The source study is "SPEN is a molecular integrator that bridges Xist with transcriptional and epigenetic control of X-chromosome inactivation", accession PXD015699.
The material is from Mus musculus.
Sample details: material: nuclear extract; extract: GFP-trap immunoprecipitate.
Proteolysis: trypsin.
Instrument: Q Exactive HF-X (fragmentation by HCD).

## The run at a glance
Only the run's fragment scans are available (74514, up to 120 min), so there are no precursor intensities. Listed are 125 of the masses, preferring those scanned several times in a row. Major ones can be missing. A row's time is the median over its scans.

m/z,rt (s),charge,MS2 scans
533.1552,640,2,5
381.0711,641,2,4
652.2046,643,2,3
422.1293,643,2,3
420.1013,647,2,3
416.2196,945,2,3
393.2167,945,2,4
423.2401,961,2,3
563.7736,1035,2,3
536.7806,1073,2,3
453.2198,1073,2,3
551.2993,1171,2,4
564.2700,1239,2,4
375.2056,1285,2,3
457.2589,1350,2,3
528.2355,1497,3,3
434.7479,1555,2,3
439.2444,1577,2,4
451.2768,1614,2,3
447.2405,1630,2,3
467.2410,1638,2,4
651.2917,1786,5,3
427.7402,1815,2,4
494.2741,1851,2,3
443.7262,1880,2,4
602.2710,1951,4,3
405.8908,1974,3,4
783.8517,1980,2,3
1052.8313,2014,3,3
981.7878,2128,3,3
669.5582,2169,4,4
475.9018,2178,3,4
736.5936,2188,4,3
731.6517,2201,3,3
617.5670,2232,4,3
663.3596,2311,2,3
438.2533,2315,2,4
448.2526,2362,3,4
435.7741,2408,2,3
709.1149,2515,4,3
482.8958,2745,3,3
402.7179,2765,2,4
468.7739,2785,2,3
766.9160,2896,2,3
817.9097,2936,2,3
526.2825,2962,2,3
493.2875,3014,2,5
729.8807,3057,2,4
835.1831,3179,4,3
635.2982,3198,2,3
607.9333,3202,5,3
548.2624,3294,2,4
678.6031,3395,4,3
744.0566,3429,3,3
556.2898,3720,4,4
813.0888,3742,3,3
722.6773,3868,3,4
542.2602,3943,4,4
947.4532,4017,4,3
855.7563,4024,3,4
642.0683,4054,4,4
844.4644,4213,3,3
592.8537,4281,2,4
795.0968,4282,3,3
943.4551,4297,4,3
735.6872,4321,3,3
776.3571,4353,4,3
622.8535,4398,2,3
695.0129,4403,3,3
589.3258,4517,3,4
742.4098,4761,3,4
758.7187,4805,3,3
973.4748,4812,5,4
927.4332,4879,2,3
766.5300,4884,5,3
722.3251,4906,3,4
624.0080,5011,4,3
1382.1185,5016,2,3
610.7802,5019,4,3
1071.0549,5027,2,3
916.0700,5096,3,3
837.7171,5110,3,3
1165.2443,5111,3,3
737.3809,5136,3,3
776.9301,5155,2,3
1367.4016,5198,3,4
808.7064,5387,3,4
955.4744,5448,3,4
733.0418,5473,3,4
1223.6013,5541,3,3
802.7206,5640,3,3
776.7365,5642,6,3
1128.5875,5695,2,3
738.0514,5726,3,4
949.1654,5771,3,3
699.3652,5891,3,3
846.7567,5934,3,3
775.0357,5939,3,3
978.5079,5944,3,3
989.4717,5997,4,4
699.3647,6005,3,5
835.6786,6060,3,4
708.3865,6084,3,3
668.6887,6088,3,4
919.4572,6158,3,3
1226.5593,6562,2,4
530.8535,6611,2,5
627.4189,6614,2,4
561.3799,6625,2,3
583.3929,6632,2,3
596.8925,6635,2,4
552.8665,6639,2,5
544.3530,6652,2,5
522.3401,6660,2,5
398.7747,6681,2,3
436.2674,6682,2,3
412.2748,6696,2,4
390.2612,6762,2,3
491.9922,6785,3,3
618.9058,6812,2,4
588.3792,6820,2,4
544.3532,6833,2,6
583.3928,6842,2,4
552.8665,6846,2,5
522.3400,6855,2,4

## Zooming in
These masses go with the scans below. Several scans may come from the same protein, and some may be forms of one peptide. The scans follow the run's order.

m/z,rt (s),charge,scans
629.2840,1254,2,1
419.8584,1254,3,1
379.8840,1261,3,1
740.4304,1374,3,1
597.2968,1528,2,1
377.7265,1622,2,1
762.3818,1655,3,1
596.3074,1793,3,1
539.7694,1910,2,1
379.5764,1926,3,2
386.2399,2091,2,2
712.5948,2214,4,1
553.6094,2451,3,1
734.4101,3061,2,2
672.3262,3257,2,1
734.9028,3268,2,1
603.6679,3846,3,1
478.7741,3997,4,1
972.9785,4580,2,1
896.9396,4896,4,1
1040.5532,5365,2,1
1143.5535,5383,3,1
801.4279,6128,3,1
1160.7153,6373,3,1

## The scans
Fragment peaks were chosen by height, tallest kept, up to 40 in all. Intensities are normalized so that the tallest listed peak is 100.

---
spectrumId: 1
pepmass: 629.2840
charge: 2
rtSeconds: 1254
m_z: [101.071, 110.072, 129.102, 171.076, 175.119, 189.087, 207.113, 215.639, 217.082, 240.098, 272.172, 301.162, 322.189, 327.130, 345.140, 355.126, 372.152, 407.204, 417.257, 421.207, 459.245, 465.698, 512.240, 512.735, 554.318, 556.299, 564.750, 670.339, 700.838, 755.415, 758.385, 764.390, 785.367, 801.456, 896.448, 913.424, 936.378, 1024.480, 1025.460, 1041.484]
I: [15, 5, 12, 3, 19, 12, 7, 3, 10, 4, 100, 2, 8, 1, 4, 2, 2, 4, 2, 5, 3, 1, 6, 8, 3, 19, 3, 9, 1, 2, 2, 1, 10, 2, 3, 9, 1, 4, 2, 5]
Best hit: SEQQDNPHFR
ID confidence: firm
Peak annotations: 556.299 -> y4; 175.119 -> y1; 101.071 -> Imm-Q; 189.087 -> a2; 785.367 -> y6; 217.082 -> b2; 670.339 -> y5; 913.424 -> y7; 322.189 -> y2; 512.735 -> y8-NH3++; 512.240 -> y8-H2O++; 1041.484 -> y8; 110.072 -> Imm-H; 345.140 -> b3; 459.245 -> y3; 372.152 -> internal QQD; 327.130 -> b3-H2O; 936.378 -> b8

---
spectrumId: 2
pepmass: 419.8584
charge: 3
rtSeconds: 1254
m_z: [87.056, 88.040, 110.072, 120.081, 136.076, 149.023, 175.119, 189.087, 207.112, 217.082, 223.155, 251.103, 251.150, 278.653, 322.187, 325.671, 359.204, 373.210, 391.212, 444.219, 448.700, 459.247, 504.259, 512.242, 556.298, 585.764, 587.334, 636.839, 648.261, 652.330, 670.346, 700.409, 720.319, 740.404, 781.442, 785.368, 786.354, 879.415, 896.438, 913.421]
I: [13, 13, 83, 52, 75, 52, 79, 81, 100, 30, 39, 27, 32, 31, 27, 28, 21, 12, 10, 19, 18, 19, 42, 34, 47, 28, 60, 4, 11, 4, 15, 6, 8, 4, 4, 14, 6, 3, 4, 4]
Same neutral mass as scan 1, in a different charge state and at about the same time. Recurring here: scan 1's b2, y1, y2, y3, y4, y5, y6 and y7.
Best hit: SEQQDNPHFR
ID confidence: firm
Peak annotations: 110.072 -> Imm-H; 189.087 -> a2; 175.119 -> y1; 120.081 -> Imm-F; 556.298 -> y4; 512.242 -> y8-H2O++; 278.653 -> y4++; 217.082 -> b2; 585.764 -> y9++; 322.187 -> y2; 459.247 -> y3; 448.700 -> y7-NH3++; 670.346 -> y5; 785.368 -> y6; 87.056 -> Imm-N; 88.040 -> Imm-D; 913.421 -> y7

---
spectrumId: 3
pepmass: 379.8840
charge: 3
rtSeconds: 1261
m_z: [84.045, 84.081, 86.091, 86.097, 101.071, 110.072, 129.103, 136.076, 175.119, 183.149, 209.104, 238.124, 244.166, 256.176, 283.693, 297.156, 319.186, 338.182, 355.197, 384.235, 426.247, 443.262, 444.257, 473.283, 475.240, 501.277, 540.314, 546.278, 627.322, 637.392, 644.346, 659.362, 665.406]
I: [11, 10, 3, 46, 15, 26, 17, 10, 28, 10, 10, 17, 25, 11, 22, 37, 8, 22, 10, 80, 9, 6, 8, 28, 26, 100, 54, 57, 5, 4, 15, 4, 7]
Best hit: RLSSGPPAQPK
ID confidence: firm
Peak annotations: 501.277 -> b5; 540.314 -> y5; 86.097 -> Imm-L/I; 297.156 -> internal PAQ; 473.283 -> a5; 244.166 -> y2; 129.103 -> y1-H2O; 101.071 -> Imm-Q; 84.045 -> Imm-Q-NH3; 84.081 -> Imm-K-NH3; 355.197 -> y3-NH3; 426.247 -> b4-H2O; 319.186 -> y6++; 444.257 -> b4; 443.262 -> y4
Probably mixed in: VRQPIAHYR (3+), giving 175.119 -> y1; 256.176 -> b2; 338.182 -> y2; 384.235 -> b3; 475.240 -> y3; 546.278 -> y4; 659.362 -> y5; 665.406 -> b6

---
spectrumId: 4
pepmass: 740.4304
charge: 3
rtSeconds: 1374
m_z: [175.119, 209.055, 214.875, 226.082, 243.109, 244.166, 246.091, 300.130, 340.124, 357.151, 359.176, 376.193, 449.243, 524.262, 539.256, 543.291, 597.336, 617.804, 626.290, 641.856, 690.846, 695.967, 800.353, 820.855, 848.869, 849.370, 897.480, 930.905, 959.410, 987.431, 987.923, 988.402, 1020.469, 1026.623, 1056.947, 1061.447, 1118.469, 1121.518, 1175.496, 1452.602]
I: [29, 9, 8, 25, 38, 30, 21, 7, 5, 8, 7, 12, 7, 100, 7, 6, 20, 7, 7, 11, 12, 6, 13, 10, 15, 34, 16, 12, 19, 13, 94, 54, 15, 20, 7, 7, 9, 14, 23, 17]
Best hit: no peptide assigned

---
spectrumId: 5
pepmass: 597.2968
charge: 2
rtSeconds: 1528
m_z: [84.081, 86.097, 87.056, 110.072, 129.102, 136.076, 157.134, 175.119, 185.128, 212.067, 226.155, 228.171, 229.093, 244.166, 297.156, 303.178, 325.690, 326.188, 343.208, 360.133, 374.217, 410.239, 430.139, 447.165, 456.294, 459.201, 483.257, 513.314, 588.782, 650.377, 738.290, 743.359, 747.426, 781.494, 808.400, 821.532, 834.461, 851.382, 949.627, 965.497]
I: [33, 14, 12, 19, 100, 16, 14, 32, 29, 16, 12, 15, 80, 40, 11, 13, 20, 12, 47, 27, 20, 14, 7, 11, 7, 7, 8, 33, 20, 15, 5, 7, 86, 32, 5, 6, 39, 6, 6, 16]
Best hit: NNMSPHGIPAR
ID confidence: firm
Peak annotations: 747.426 -> y7; 229.093 -> b2; 343.208 -> y3; 834.461 -> y8; 513.314 -> y5; 175.119 -> y1; 360.133 -> b3; 374.217 -> y7++; 325.690 -> y6++; 588.782 -> prec-NH3++; 110.072 -> Imm-H; 212.067 -> b2-NH3; 965.497 -> y9; 650.377 -> y6; 86.097 -> Imm-L/I; 87.056 -> a1; 447.165 -> b4; 483.257 -> y9++; 430.139 -> b4-NH3; 456.294 -> y4; 851.382 -> b8

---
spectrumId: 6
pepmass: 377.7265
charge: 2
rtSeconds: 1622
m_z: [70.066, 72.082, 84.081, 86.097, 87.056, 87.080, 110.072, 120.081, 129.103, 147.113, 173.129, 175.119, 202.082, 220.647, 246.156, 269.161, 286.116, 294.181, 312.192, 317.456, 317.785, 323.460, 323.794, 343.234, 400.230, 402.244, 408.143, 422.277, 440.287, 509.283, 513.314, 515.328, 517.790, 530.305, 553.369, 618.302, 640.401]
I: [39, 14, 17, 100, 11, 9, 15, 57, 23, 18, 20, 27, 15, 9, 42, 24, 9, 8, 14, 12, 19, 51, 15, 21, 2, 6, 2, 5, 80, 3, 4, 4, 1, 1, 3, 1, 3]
Best hit: GGSLPPVK
ID confidence: firm
Peak annotations: 86.097 -> Imm-L/I; 440.287 -> y4; 70.066 -> Imm-P; 129.103 -> y1-H2O; 343.234 -> y3; 147.113 -> y1; 84.081 -> Imm-K-NH3; 202.082 -> b3; 72.082 -> Imm-V; 312.192 -> y6-NH3++; 87.056 -> a2; 220.647 -> y4++; 294.181 -> internal PPV; 422.277 -> y4-H2O; 553.369 -> y5; 640.401 -> y6

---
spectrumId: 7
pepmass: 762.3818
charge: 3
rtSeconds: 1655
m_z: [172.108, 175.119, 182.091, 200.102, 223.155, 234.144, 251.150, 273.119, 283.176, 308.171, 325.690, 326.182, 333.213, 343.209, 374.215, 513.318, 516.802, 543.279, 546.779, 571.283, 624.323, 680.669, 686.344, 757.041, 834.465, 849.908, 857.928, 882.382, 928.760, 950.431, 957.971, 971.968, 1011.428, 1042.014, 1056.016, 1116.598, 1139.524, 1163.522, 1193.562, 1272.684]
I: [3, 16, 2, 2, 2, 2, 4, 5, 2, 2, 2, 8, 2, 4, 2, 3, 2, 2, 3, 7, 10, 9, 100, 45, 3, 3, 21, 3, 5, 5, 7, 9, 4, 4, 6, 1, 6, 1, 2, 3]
Against scan 5, this peptide measures about 1091.54 Da heavier. Shared peaks include scan 5's y1, y3, y5, y6++, y7++ and y8.
Best hit: LDGERPGPNRNNMSPHGIPAR
ID confidence: good
Peak annotations: 686.344 -> y19+++; 857.928 -> y16++; 175.119 -> y1; 971.968 -> b18++; 326.182 -> y3-NH3; 571.283 -> b5; 1056.016 -> b20++; 343.209 -> y3; 834.465 -> y8; 172.108 -> y3++; 513.318 -> y5; 546.779 -> b10++; 374.215 -> y7++; 308.171 -> internal HGI; 325.690 -> y6++

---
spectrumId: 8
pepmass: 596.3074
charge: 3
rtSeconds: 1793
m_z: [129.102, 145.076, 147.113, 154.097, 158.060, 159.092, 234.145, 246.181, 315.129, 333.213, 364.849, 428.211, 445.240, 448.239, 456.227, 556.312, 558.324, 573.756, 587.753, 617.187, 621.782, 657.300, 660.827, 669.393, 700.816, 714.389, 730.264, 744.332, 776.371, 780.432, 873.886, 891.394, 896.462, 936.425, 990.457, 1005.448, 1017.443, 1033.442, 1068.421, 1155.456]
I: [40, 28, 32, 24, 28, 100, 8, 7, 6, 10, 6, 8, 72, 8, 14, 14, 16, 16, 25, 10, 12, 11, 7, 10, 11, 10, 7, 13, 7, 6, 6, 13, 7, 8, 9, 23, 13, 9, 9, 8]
Best hit: KDQAILQVDGNHGTYK
ID confidence: good
Peak annotations: 129.102 -> y1-H2O; 147.113 -> y1; 556.312 -> b5; 891.394 -> y8; 669.393 -> b6; 990.457 -> y9; 776.371 -> y7; 780.432 -> b7-NH3

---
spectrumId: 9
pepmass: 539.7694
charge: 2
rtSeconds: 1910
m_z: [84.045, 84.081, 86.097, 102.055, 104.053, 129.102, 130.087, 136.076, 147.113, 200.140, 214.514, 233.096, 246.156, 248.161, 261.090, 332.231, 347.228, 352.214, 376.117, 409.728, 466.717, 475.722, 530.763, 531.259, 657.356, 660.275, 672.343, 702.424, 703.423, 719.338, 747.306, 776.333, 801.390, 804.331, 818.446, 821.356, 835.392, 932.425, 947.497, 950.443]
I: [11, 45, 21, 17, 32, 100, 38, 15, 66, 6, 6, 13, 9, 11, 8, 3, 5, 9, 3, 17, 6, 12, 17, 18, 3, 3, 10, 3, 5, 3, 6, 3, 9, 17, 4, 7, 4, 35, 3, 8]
Best hit: no peptide assigned

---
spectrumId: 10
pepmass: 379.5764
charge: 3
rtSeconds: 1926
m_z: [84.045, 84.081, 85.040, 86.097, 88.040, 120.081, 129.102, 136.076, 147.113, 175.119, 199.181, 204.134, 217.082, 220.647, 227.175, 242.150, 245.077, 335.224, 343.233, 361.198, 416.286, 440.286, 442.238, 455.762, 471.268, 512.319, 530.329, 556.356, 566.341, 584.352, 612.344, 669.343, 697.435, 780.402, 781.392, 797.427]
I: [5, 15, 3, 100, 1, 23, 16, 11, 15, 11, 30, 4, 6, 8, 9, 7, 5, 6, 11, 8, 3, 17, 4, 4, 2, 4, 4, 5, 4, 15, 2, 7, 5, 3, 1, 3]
Relative to scan 6, this peptide measures about 382.27 Da heavier. The peaks in common include that scan's y1, y3, y4 and y4++. Moved by the same mass: that scan's b3 to 584.352 (b6 here).
Best hit: LIRGGSLPPVK
ID confidence: firm
Peak annotations: 86.097 -> Imm-L/I; 199.181 -> a2; 440.286 -> y4; 129.102 -> y1-H2O; 147.113 -> y1; 584.352 -> b6; 84.081 -> Imm-K-NH3; 343.233 -> y3; 227.175 -> b2; 220.647 -> y4++; 556.356 -> a6; 697.435 -> b7; 566.341 -> b6-H2O; 512.319 -> y10++

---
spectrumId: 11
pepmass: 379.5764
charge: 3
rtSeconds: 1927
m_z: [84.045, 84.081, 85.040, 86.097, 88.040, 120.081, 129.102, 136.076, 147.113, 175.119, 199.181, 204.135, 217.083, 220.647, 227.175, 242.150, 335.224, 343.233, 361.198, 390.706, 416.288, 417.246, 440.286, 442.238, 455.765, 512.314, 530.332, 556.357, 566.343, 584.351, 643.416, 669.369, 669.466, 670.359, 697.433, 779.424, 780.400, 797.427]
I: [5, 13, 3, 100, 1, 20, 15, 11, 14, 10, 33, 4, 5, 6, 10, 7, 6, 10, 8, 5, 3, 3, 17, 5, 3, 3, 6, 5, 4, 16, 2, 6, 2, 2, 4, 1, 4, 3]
The same precursor as scan 10 and at about the same time. The peaks in common include scan 10's b2, b6, b7, y1, y3, y4, y4++ and y10++.
Best hit: LIRGGSLPPVK
ID confidence: firm
Peak annotations: 86.097 -> Imm-L/I; 199.181 -> a2; 440.286 -> y4; 584.351 -> b6; 129.102 -> y1-H2O; 147.113 -> y1; 84.081 -> Imm-K-NH3; 227.175 -> b2; 343.233 -> y3; 220.647 -> y4++; 556.357 -> a6; 566.343 -> b6-H2O; 697.433 -> b7; 512.314 -> y10++

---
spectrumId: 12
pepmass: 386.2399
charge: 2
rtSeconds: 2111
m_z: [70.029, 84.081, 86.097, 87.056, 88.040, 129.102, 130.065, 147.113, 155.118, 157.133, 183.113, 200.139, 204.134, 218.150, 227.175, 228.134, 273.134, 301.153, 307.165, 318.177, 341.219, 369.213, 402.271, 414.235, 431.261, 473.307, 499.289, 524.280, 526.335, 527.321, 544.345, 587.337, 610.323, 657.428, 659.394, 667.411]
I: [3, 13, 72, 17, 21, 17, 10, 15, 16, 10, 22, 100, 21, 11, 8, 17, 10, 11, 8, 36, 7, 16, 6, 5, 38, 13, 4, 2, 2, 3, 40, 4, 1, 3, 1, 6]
Best hit: NLLLNGK
ID confidence: firm
Peak annotations: 200.139 -> a2; 86.097 -> Imm-L/I; 544.345 -> y5; 431.261 -> y4; 318.177 -> y3; 204.134 -> y2; 228.134 -> b2; 129.102 -> y1-H2O; 87.056 -> a1; 147.113 -> y1; 84.081 -> Imm-K-NH3; 301.153 -> y3-NH3; 227.175 -> internal LL; 341.219 -> b3; 414.235 -> y4-NH3; 527.321 -> y5-NH3; 657.428 -> y6

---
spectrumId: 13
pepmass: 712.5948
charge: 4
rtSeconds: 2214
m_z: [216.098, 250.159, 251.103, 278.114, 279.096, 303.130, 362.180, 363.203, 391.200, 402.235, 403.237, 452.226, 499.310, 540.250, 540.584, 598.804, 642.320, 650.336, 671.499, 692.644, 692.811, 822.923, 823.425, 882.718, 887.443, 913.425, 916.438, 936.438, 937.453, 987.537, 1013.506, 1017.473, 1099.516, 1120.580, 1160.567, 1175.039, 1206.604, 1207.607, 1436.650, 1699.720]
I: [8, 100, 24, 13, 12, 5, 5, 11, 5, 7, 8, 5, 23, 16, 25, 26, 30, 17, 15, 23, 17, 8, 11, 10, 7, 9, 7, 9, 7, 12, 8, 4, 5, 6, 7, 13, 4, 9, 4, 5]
Best hit: YNNWETIEAWIQQVANDNPDLVSK
ID confidence: tentative
Peak annotations: 650.336 -> y12++; 278.114 -> b2; 887.443 -> y8

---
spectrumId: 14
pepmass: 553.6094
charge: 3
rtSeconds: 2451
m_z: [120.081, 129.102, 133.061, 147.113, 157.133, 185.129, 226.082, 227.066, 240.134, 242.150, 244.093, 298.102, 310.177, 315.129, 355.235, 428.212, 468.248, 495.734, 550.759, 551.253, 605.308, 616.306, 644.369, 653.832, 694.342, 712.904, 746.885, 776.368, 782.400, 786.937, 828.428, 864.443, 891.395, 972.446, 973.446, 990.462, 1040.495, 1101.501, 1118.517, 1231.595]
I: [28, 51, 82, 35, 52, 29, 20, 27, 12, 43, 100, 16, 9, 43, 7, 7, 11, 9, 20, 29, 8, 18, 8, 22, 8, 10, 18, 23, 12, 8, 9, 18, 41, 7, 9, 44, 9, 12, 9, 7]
Compared with scan 8, the neutral mass is about 128.09 Da lighter. Recurring here: that scan's y1, y7, y8 and y9. Shifted by that mass: scan 8's b5 to 428.212 (b4 here).
Best hit: DQAILQVDGNHGTYK
ID confidence: firm
Peak annotations: 244.093 -> b2; 157.133 -> internal AI-CO; 129.102 -> y1-H2O; 990.462 -> y9; 242.150 -> internal LQ; 315.129 -> b3; 891.395 -> y8; 147.113 -> y1; 551.253 -> y10-NH3++; 185.129 -> internal AI; 227.066 -> b2-NH3; 776.368 -> y7; 226.082 -> b2-H2O; 550.759 -> y10-H2O++; 616.306 -> y11++; 298.102 -> b3-NH3; 1101.501 -> y10-NH3; 468.248 -> y4; 310.177 -> y2; 1118.517 -> y10; 495.734 -> y9++; 605.308 -> y5; 428.212 -> b4; 355.235 -> internal ILQ; 972.446 -> y9-H2O; 1231.595 -> y11

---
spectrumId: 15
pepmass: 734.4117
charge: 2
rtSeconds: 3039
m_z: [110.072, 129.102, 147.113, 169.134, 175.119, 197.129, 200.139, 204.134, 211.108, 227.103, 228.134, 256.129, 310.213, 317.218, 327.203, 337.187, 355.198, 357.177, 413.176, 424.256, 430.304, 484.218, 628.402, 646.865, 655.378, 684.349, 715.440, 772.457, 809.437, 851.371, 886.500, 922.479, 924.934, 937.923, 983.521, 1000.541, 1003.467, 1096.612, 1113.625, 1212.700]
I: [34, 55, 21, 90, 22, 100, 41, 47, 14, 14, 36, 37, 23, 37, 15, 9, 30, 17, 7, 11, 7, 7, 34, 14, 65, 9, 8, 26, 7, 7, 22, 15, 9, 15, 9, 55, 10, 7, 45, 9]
Best hit: SAPVINNGSPTILGK
ID confidence: firm
Peak annotations: 197.129 -> internal PV; 169.134 -> internal PV-CO; 655.378 -> y13++; 129.102 -> y1-H2O; 1000.541 -> y10; 204.134 -> y2; 1113.625 -> y11; 317.218 -> y3; 256.129 -> b3; 228.134 -> a3; 628.402 -> y6; 355.198 -> b4; 772.457 -> y8; 310.213 -> internal PVI; 886.500 -> y9; 147.113 -> y1; 327.203 -> a4; 646.865 -> y13-NH3++; 424.256 -> internal PVIN; 337.187 -> b4-H2O; 983.521 -> y10-NH3; 1212.700 -> y12; 715.440 -> y7; 430.304 -> y4

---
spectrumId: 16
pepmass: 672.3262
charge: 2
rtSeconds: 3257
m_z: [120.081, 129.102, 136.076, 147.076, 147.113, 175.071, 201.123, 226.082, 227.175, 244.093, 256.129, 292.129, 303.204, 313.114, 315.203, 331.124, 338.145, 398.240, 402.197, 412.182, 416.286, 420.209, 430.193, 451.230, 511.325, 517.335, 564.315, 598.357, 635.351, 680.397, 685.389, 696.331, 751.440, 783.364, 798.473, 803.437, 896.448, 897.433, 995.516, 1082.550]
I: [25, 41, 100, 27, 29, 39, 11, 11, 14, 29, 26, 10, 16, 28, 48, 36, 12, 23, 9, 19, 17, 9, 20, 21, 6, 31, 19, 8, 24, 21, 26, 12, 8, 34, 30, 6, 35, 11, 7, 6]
Best hit: SSSSVLSSLT[+79.9663]PAK
ID confidence: good
Peak annotations: 315.203 -> y3; 129.102 -> y1-H2O; 175.071 -> b2; 331.124 -> b4-H2O; 896.448 -> y8; 783.364 -> y7; 798.473 -> y8-H3PO4; 244.093 -> b3-H2O; 147.113 -> y1; 147.076 -> a2; 685.389 -> y7-H3PO4; 398.240 -> y4-H3PO4; 430.193 -> b5-H2O; 696.331 -> y6; 201.123 -> y2-NH3; 598.357 -> y6-H3PO4; 995.516 -> y9; 1082.550 -> y10; 511.325 -> y5-H3PO4

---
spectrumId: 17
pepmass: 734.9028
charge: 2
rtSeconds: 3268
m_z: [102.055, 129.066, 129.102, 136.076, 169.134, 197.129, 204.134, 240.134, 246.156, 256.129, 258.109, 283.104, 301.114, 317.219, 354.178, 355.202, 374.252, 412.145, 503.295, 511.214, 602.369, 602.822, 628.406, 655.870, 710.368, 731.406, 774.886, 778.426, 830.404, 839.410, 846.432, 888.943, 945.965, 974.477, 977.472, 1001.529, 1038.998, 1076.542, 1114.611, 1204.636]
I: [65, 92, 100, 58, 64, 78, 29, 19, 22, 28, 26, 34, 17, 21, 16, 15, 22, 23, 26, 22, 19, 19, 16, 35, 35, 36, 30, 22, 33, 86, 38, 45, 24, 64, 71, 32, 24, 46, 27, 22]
Compared with scan 15, this peptide measures about 0.98 Da heavier. Recurring here: that scan's b3, b4, y2, y3 and y6. Moved by the same mass, divided by the ion's charge: scan 15's y10 to 1001.529, y11 to 1114.611, y13++ to 655.870.
Best hit: SAPVINN[+0.9840]GSPTILGK
ID confidence: fair
Next best: SAPVIN[+0.9840]NGSPTILGK (speculative)
Peak annotations, taking the likeliest candidate: 129.102 -> y1-H2O; 655.870 -> y13++; 1001.529 -> y10; 204.134 -> y2; 256.129 -> b3; 1114.611 -> y11; 317.219 -> y3; 628.406 -> y6; 355.202 -> b4

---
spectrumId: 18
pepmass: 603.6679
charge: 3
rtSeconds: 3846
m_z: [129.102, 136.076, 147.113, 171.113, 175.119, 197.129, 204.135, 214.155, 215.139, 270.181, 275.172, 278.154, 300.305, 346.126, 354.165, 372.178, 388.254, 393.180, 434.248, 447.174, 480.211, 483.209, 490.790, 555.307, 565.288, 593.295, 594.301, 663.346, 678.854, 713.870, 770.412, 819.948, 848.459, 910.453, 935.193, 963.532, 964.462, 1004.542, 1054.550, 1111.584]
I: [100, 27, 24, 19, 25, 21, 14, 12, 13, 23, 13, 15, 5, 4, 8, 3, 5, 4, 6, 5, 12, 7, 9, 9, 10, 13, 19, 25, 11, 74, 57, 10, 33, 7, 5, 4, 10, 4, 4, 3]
Best hit: LGVITSEELPLYYRR
ID confidence: firm
Peak annotations: 713.870 -> y11++; 770.412 -> y12++; 848.459 -> y14++; 136.076 -> Imm-Y; 663.346 -> y10++; 175.119 -> y1; 270.181 -> b3; 197.129 -> internal IT-H2O; 171.113 -> b2; 215.139 -> internal IT; 819.948 -> y13++; 490.790 -> y7++; 555.307 -> y8++; 354.165 -> internal EEL-H2O; 434.248 -> y6++; 447.174 -> internal TSEE; 346.126 -> internal SEE; 372.178 -> internal EEL

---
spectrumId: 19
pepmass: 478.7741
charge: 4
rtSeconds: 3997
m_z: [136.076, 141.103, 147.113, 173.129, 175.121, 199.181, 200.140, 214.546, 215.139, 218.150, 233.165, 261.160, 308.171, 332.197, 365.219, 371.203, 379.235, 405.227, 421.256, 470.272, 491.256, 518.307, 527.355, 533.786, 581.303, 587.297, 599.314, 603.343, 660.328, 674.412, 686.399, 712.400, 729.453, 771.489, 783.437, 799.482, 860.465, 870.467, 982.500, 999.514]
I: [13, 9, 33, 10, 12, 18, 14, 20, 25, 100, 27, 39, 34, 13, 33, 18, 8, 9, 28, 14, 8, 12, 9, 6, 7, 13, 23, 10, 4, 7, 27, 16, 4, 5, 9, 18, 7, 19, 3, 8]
Best hit: GLHLPPALLESALEVHSK selected as M+1
ID confidence: firm
Peak annotations: 308.171 -> b3; 147.113 -> y1; 421.256 -> b4; 686.399 -> b7; 599.314 -> y5; 870.467 -> y8; 371.203 -> y3; 799.482 -> b8; 712.400 -> y6; 470.272 -> y4; 518.307 -> b5; 783.437 -> y7; 999.514 -> y9; 491.256 -> y9-H2O++; 379.235 -> internal LPPA; 581.303 -> y5-H2O; 771.489 -> a8

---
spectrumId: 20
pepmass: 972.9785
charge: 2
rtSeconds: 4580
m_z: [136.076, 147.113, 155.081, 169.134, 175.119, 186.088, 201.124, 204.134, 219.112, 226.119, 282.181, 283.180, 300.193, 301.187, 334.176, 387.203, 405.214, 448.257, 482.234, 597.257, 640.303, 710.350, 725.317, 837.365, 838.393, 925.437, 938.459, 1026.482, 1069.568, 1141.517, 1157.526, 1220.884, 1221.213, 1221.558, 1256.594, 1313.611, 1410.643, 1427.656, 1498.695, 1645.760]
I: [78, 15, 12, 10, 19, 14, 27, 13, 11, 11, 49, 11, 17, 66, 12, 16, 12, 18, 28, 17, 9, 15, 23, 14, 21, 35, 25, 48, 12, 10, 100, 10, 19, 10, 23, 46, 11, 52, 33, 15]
Best hit: LSVFANGVMTSIQDRYGS
ID confidence: firm
Peak annotations: 1157.526 -> y10; 136.076 -> Imm-Y; 1427.656 -> y13; 282.181 -> b3-H2O; 1026.482 -> y9; 1313.611 -> y12; 925.437 -> y8; 1498.695 -> y14; 482.234 -> y4; 201.124 -> b2; 725.317 -> y6; 1256.594 -> y11; 838.393 -> y7; 300.193 -> b3; 597.257 -> y5; 1645.760 -> y15; 186.088 -> internal AN; 334.176 -> internal SVF; 405.214 -> internal SVFA; 1410.643 -> y13-NH3; 219.112 -> internal FA

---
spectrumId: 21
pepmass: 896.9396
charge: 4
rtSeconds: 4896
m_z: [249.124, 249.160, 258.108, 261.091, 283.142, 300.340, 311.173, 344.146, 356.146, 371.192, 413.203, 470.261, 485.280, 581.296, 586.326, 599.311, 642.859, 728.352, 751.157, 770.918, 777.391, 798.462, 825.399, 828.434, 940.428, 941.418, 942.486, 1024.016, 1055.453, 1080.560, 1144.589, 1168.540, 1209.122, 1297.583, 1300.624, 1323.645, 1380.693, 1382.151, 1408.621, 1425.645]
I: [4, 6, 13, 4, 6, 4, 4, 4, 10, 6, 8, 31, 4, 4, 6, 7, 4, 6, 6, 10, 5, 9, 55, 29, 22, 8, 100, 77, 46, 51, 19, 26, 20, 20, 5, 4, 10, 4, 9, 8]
Best hit: RLITGAADSELRAWDIDYLQEIDDPEEPEPK
ID confidence: good
Peak annotations: 942.486 -> b17++; 1024.016 -> b18++; 825.399 -> y7; 1080.560 -> b19++; 1055.453 -> y9; 470.261 -> y4; 828.434 -> b15++; 1168.540 -> y10; 940.428 -> y8; 1297.583 -> y11; 1209.122 -> b21++; 1144.589 -> b20++; 258.108 -> internal QE; 1380.693 -> b24++; 770.918 -> b14++; 356.146 -> internal PEE; 1408.621 -> y12-NH3; 413.203 -> y7++; 1425.645 -> y12; 599.311 -> y5; 371.192 -> internal LQE; 728.352 -> y6; 581.296 -> y5-H2O; 344.146 -> internal DID

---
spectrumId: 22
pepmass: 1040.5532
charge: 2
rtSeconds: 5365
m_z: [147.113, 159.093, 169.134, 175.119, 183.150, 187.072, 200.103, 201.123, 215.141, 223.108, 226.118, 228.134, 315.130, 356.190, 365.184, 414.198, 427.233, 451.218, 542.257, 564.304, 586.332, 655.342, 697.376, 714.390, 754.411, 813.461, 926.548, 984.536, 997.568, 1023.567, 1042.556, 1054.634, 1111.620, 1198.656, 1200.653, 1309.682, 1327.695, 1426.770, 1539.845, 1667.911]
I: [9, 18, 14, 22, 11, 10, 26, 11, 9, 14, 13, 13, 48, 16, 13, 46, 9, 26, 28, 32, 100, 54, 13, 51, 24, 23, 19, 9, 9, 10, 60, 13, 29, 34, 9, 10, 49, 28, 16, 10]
Best hit: none found

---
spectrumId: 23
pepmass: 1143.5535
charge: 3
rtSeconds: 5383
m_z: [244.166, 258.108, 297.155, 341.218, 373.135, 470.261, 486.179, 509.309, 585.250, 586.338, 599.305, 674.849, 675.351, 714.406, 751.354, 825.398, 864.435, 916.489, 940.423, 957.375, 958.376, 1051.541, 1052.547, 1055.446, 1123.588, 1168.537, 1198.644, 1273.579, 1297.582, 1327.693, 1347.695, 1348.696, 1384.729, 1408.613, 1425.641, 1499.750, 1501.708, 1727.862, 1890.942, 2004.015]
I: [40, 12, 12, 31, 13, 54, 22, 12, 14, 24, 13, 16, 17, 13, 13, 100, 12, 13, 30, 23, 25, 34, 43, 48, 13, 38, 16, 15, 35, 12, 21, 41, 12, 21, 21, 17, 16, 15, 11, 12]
Relative to scan 21, the neutral mass is about 156.09 Da lighter. Recurring here: that scan's y4, y5, y7, y8, y9, y10, y11 and y12. Moved by the same mass, divided by the ion's charge: that scan's b17++ to 864.435 (b16++ here).
Best hit: LITGAADSELRAWDIDYLQEIDDPEEPEPK
ID confidence: good
Peak annotations: 825.398 -> y7; 470.261 -> y4; 1055.446 -> y9; 244.166 -> y2; 1168.537 -> y10; 1297.582 -> y11; 940.423 -> y8; 1425.641 -> y12; 1408.613 -> y12-NH3; 1499.750 -> b14; 1198.644 -> b12; 1727.862 -> b16; 599.305 -> y5; 864.435 -> b16++; 258.108 -> internal QE; 2004.015 -> b18; 1384.729 -> b13; 509.309 -> b6-H2O

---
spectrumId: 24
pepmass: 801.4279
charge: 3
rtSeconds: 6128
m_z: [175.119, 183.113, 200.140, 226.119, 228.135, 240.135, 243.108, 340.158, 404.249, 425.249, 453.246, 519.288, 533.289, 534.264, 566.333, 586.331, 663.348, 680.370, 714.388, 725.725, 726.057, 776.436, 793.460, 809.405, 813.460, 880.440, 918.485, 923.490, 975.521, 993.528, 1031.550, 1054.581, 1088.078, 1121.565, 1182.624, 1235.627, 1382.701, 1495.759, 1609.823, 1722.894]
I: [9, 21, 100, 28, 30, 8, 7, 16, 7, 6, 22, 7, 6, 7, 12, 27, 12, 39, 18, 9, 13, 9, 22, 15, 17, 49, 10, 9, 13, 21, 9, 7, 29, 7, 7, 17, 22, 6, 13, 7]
Best hit: NLPQNLLNIFNQIAEFEKEK
ID confidence: firm
Peak annotations: 200.140 -> a2; 880.440 -> y7; 680.370 -> b6; 228.135 -> b2; 1088.078 -> y18++; 226.119 -> internal PQ; 1382.701 -> y11; 793.460 -> b7; 453.246 -> b4; 993.528 -> y8; 1235.627 -> y10; 809.405 -> y6; 726.057 -> y18+++ 13C; 975.521 -> y16++; 1609.823 -> y13; 566.333 -> internal PQNLL; 663.348 -> b6-NH3; 918.485 -> y15++; 776.436 -> b7-NH3; 725.725 -> y18+++; 404.249 -> y3; 243.108 -> internal QN; 1121.565 -> y9; 1722.894 -> b15; 533.289 -> y4; 1495.759 -> y12; 425.249 -> a4

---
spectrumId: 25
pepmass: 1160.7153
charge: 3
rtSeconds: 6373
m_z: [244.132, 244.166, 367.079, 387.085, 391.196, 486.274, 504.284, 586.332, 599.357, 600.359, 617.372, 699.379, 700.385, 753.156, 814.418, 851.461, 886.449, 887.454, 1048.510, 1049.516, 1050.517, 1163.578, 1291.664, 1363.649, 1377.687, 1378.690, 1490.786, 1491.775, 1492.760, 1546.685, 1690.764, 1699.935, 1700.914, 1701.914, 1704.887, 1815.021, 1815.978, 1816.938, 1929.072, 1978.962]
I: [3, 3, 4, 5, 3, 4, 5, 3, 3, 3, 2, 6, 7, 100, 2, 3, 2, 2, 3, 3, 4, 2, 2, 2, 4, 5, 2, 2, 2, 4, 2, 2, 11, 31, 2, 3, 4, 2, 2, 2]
Best hit: no reliable match

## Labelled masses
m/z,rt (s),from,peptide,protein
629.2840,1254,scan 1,SEQQDNPHFR,Ttc14
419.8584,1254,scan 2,SEQQDNPHFR,Ttc14
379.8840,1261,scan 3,RLSSGPPAQPK,Phf11
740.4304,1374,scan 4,unknown,-
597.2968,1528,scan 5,NNMSPHGIPAR,Mta1
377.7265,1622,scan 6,GGSLPPVK,Mta1
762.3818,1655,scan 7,LDGERPGPNRNNMSPHGIPAR,Mta1
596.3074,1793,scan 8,KDQAILQVDGNHGTYK,Phf11
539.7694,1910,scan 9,unknown,-
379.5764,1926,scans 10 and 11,LIRGGSLPPVK,Mta1
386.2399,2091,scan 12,NLLLNGK,Mta1
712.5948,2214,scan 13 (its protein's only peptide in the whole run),YNNWETIEAWIQQVANDNPDLVSK (uncertain),"Cpb1, if the peptide is right (rests on one peptide)"
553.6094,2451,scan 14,DQAILQVDGNHGTYK,Phf11
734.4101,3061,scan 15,SAPVINNGSPTILGK,Mta1
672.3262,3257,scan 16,SSSSVLSSLT[+79.9663]PAK,Mta1
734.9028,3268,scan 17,SAPVINN[+0.9840]GSPTILGK (site uncertain),Mta1
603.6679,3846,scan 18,LGVITSEELPLYYRR,a variant or close relative of Ttc14
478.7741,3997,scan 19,GLHLPPALLESALEVHSK selected as M+1,Gtpbp6
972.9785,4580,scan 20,LSVFANGVMTSIQDRYGS,Arfgap3
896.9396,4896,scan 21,RLITGAADSELRAWDIDYLQEIDDPEEPEPK,Wdr3
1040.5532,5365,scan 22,unknown,-
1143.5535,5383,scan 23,LITGAADSELRAWDIDYLQEIDDPEEPEPK,Wdr3
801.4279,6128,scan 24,NLPQNLLNIFNQIAEFEKEK,Ttc14
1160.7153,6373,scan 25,unknown,-

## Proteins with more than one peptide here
- Scans 1, 2, 18 and 24: 3 peptides of Tetratricopeptide repeat protein 14 (Ttc14, Q9CSP9) or of its close relatives.
- Scans 3, 8 and 14: 3 peptides of PHD finger protein 11 (Phf11, A6H5X4). These scans cover residues 121-136 and 167-177 of its 337 residues.
- Scans 5, 6, 7, 10, 11, 12, 15, 16 and 17: 7 peptides of Metastasis-associated protein MTA1 (Mta1, Q8K4B0). These scans cover residues 436-456, 555-582, 620-626 and 634-644 of its 715 residues.
- Scans 21 and 23: 2 peptides of WD repeat-containing protein 3 (Wdr3, Q8BHB4). These scans cover residues 205-235 of its 942 residues.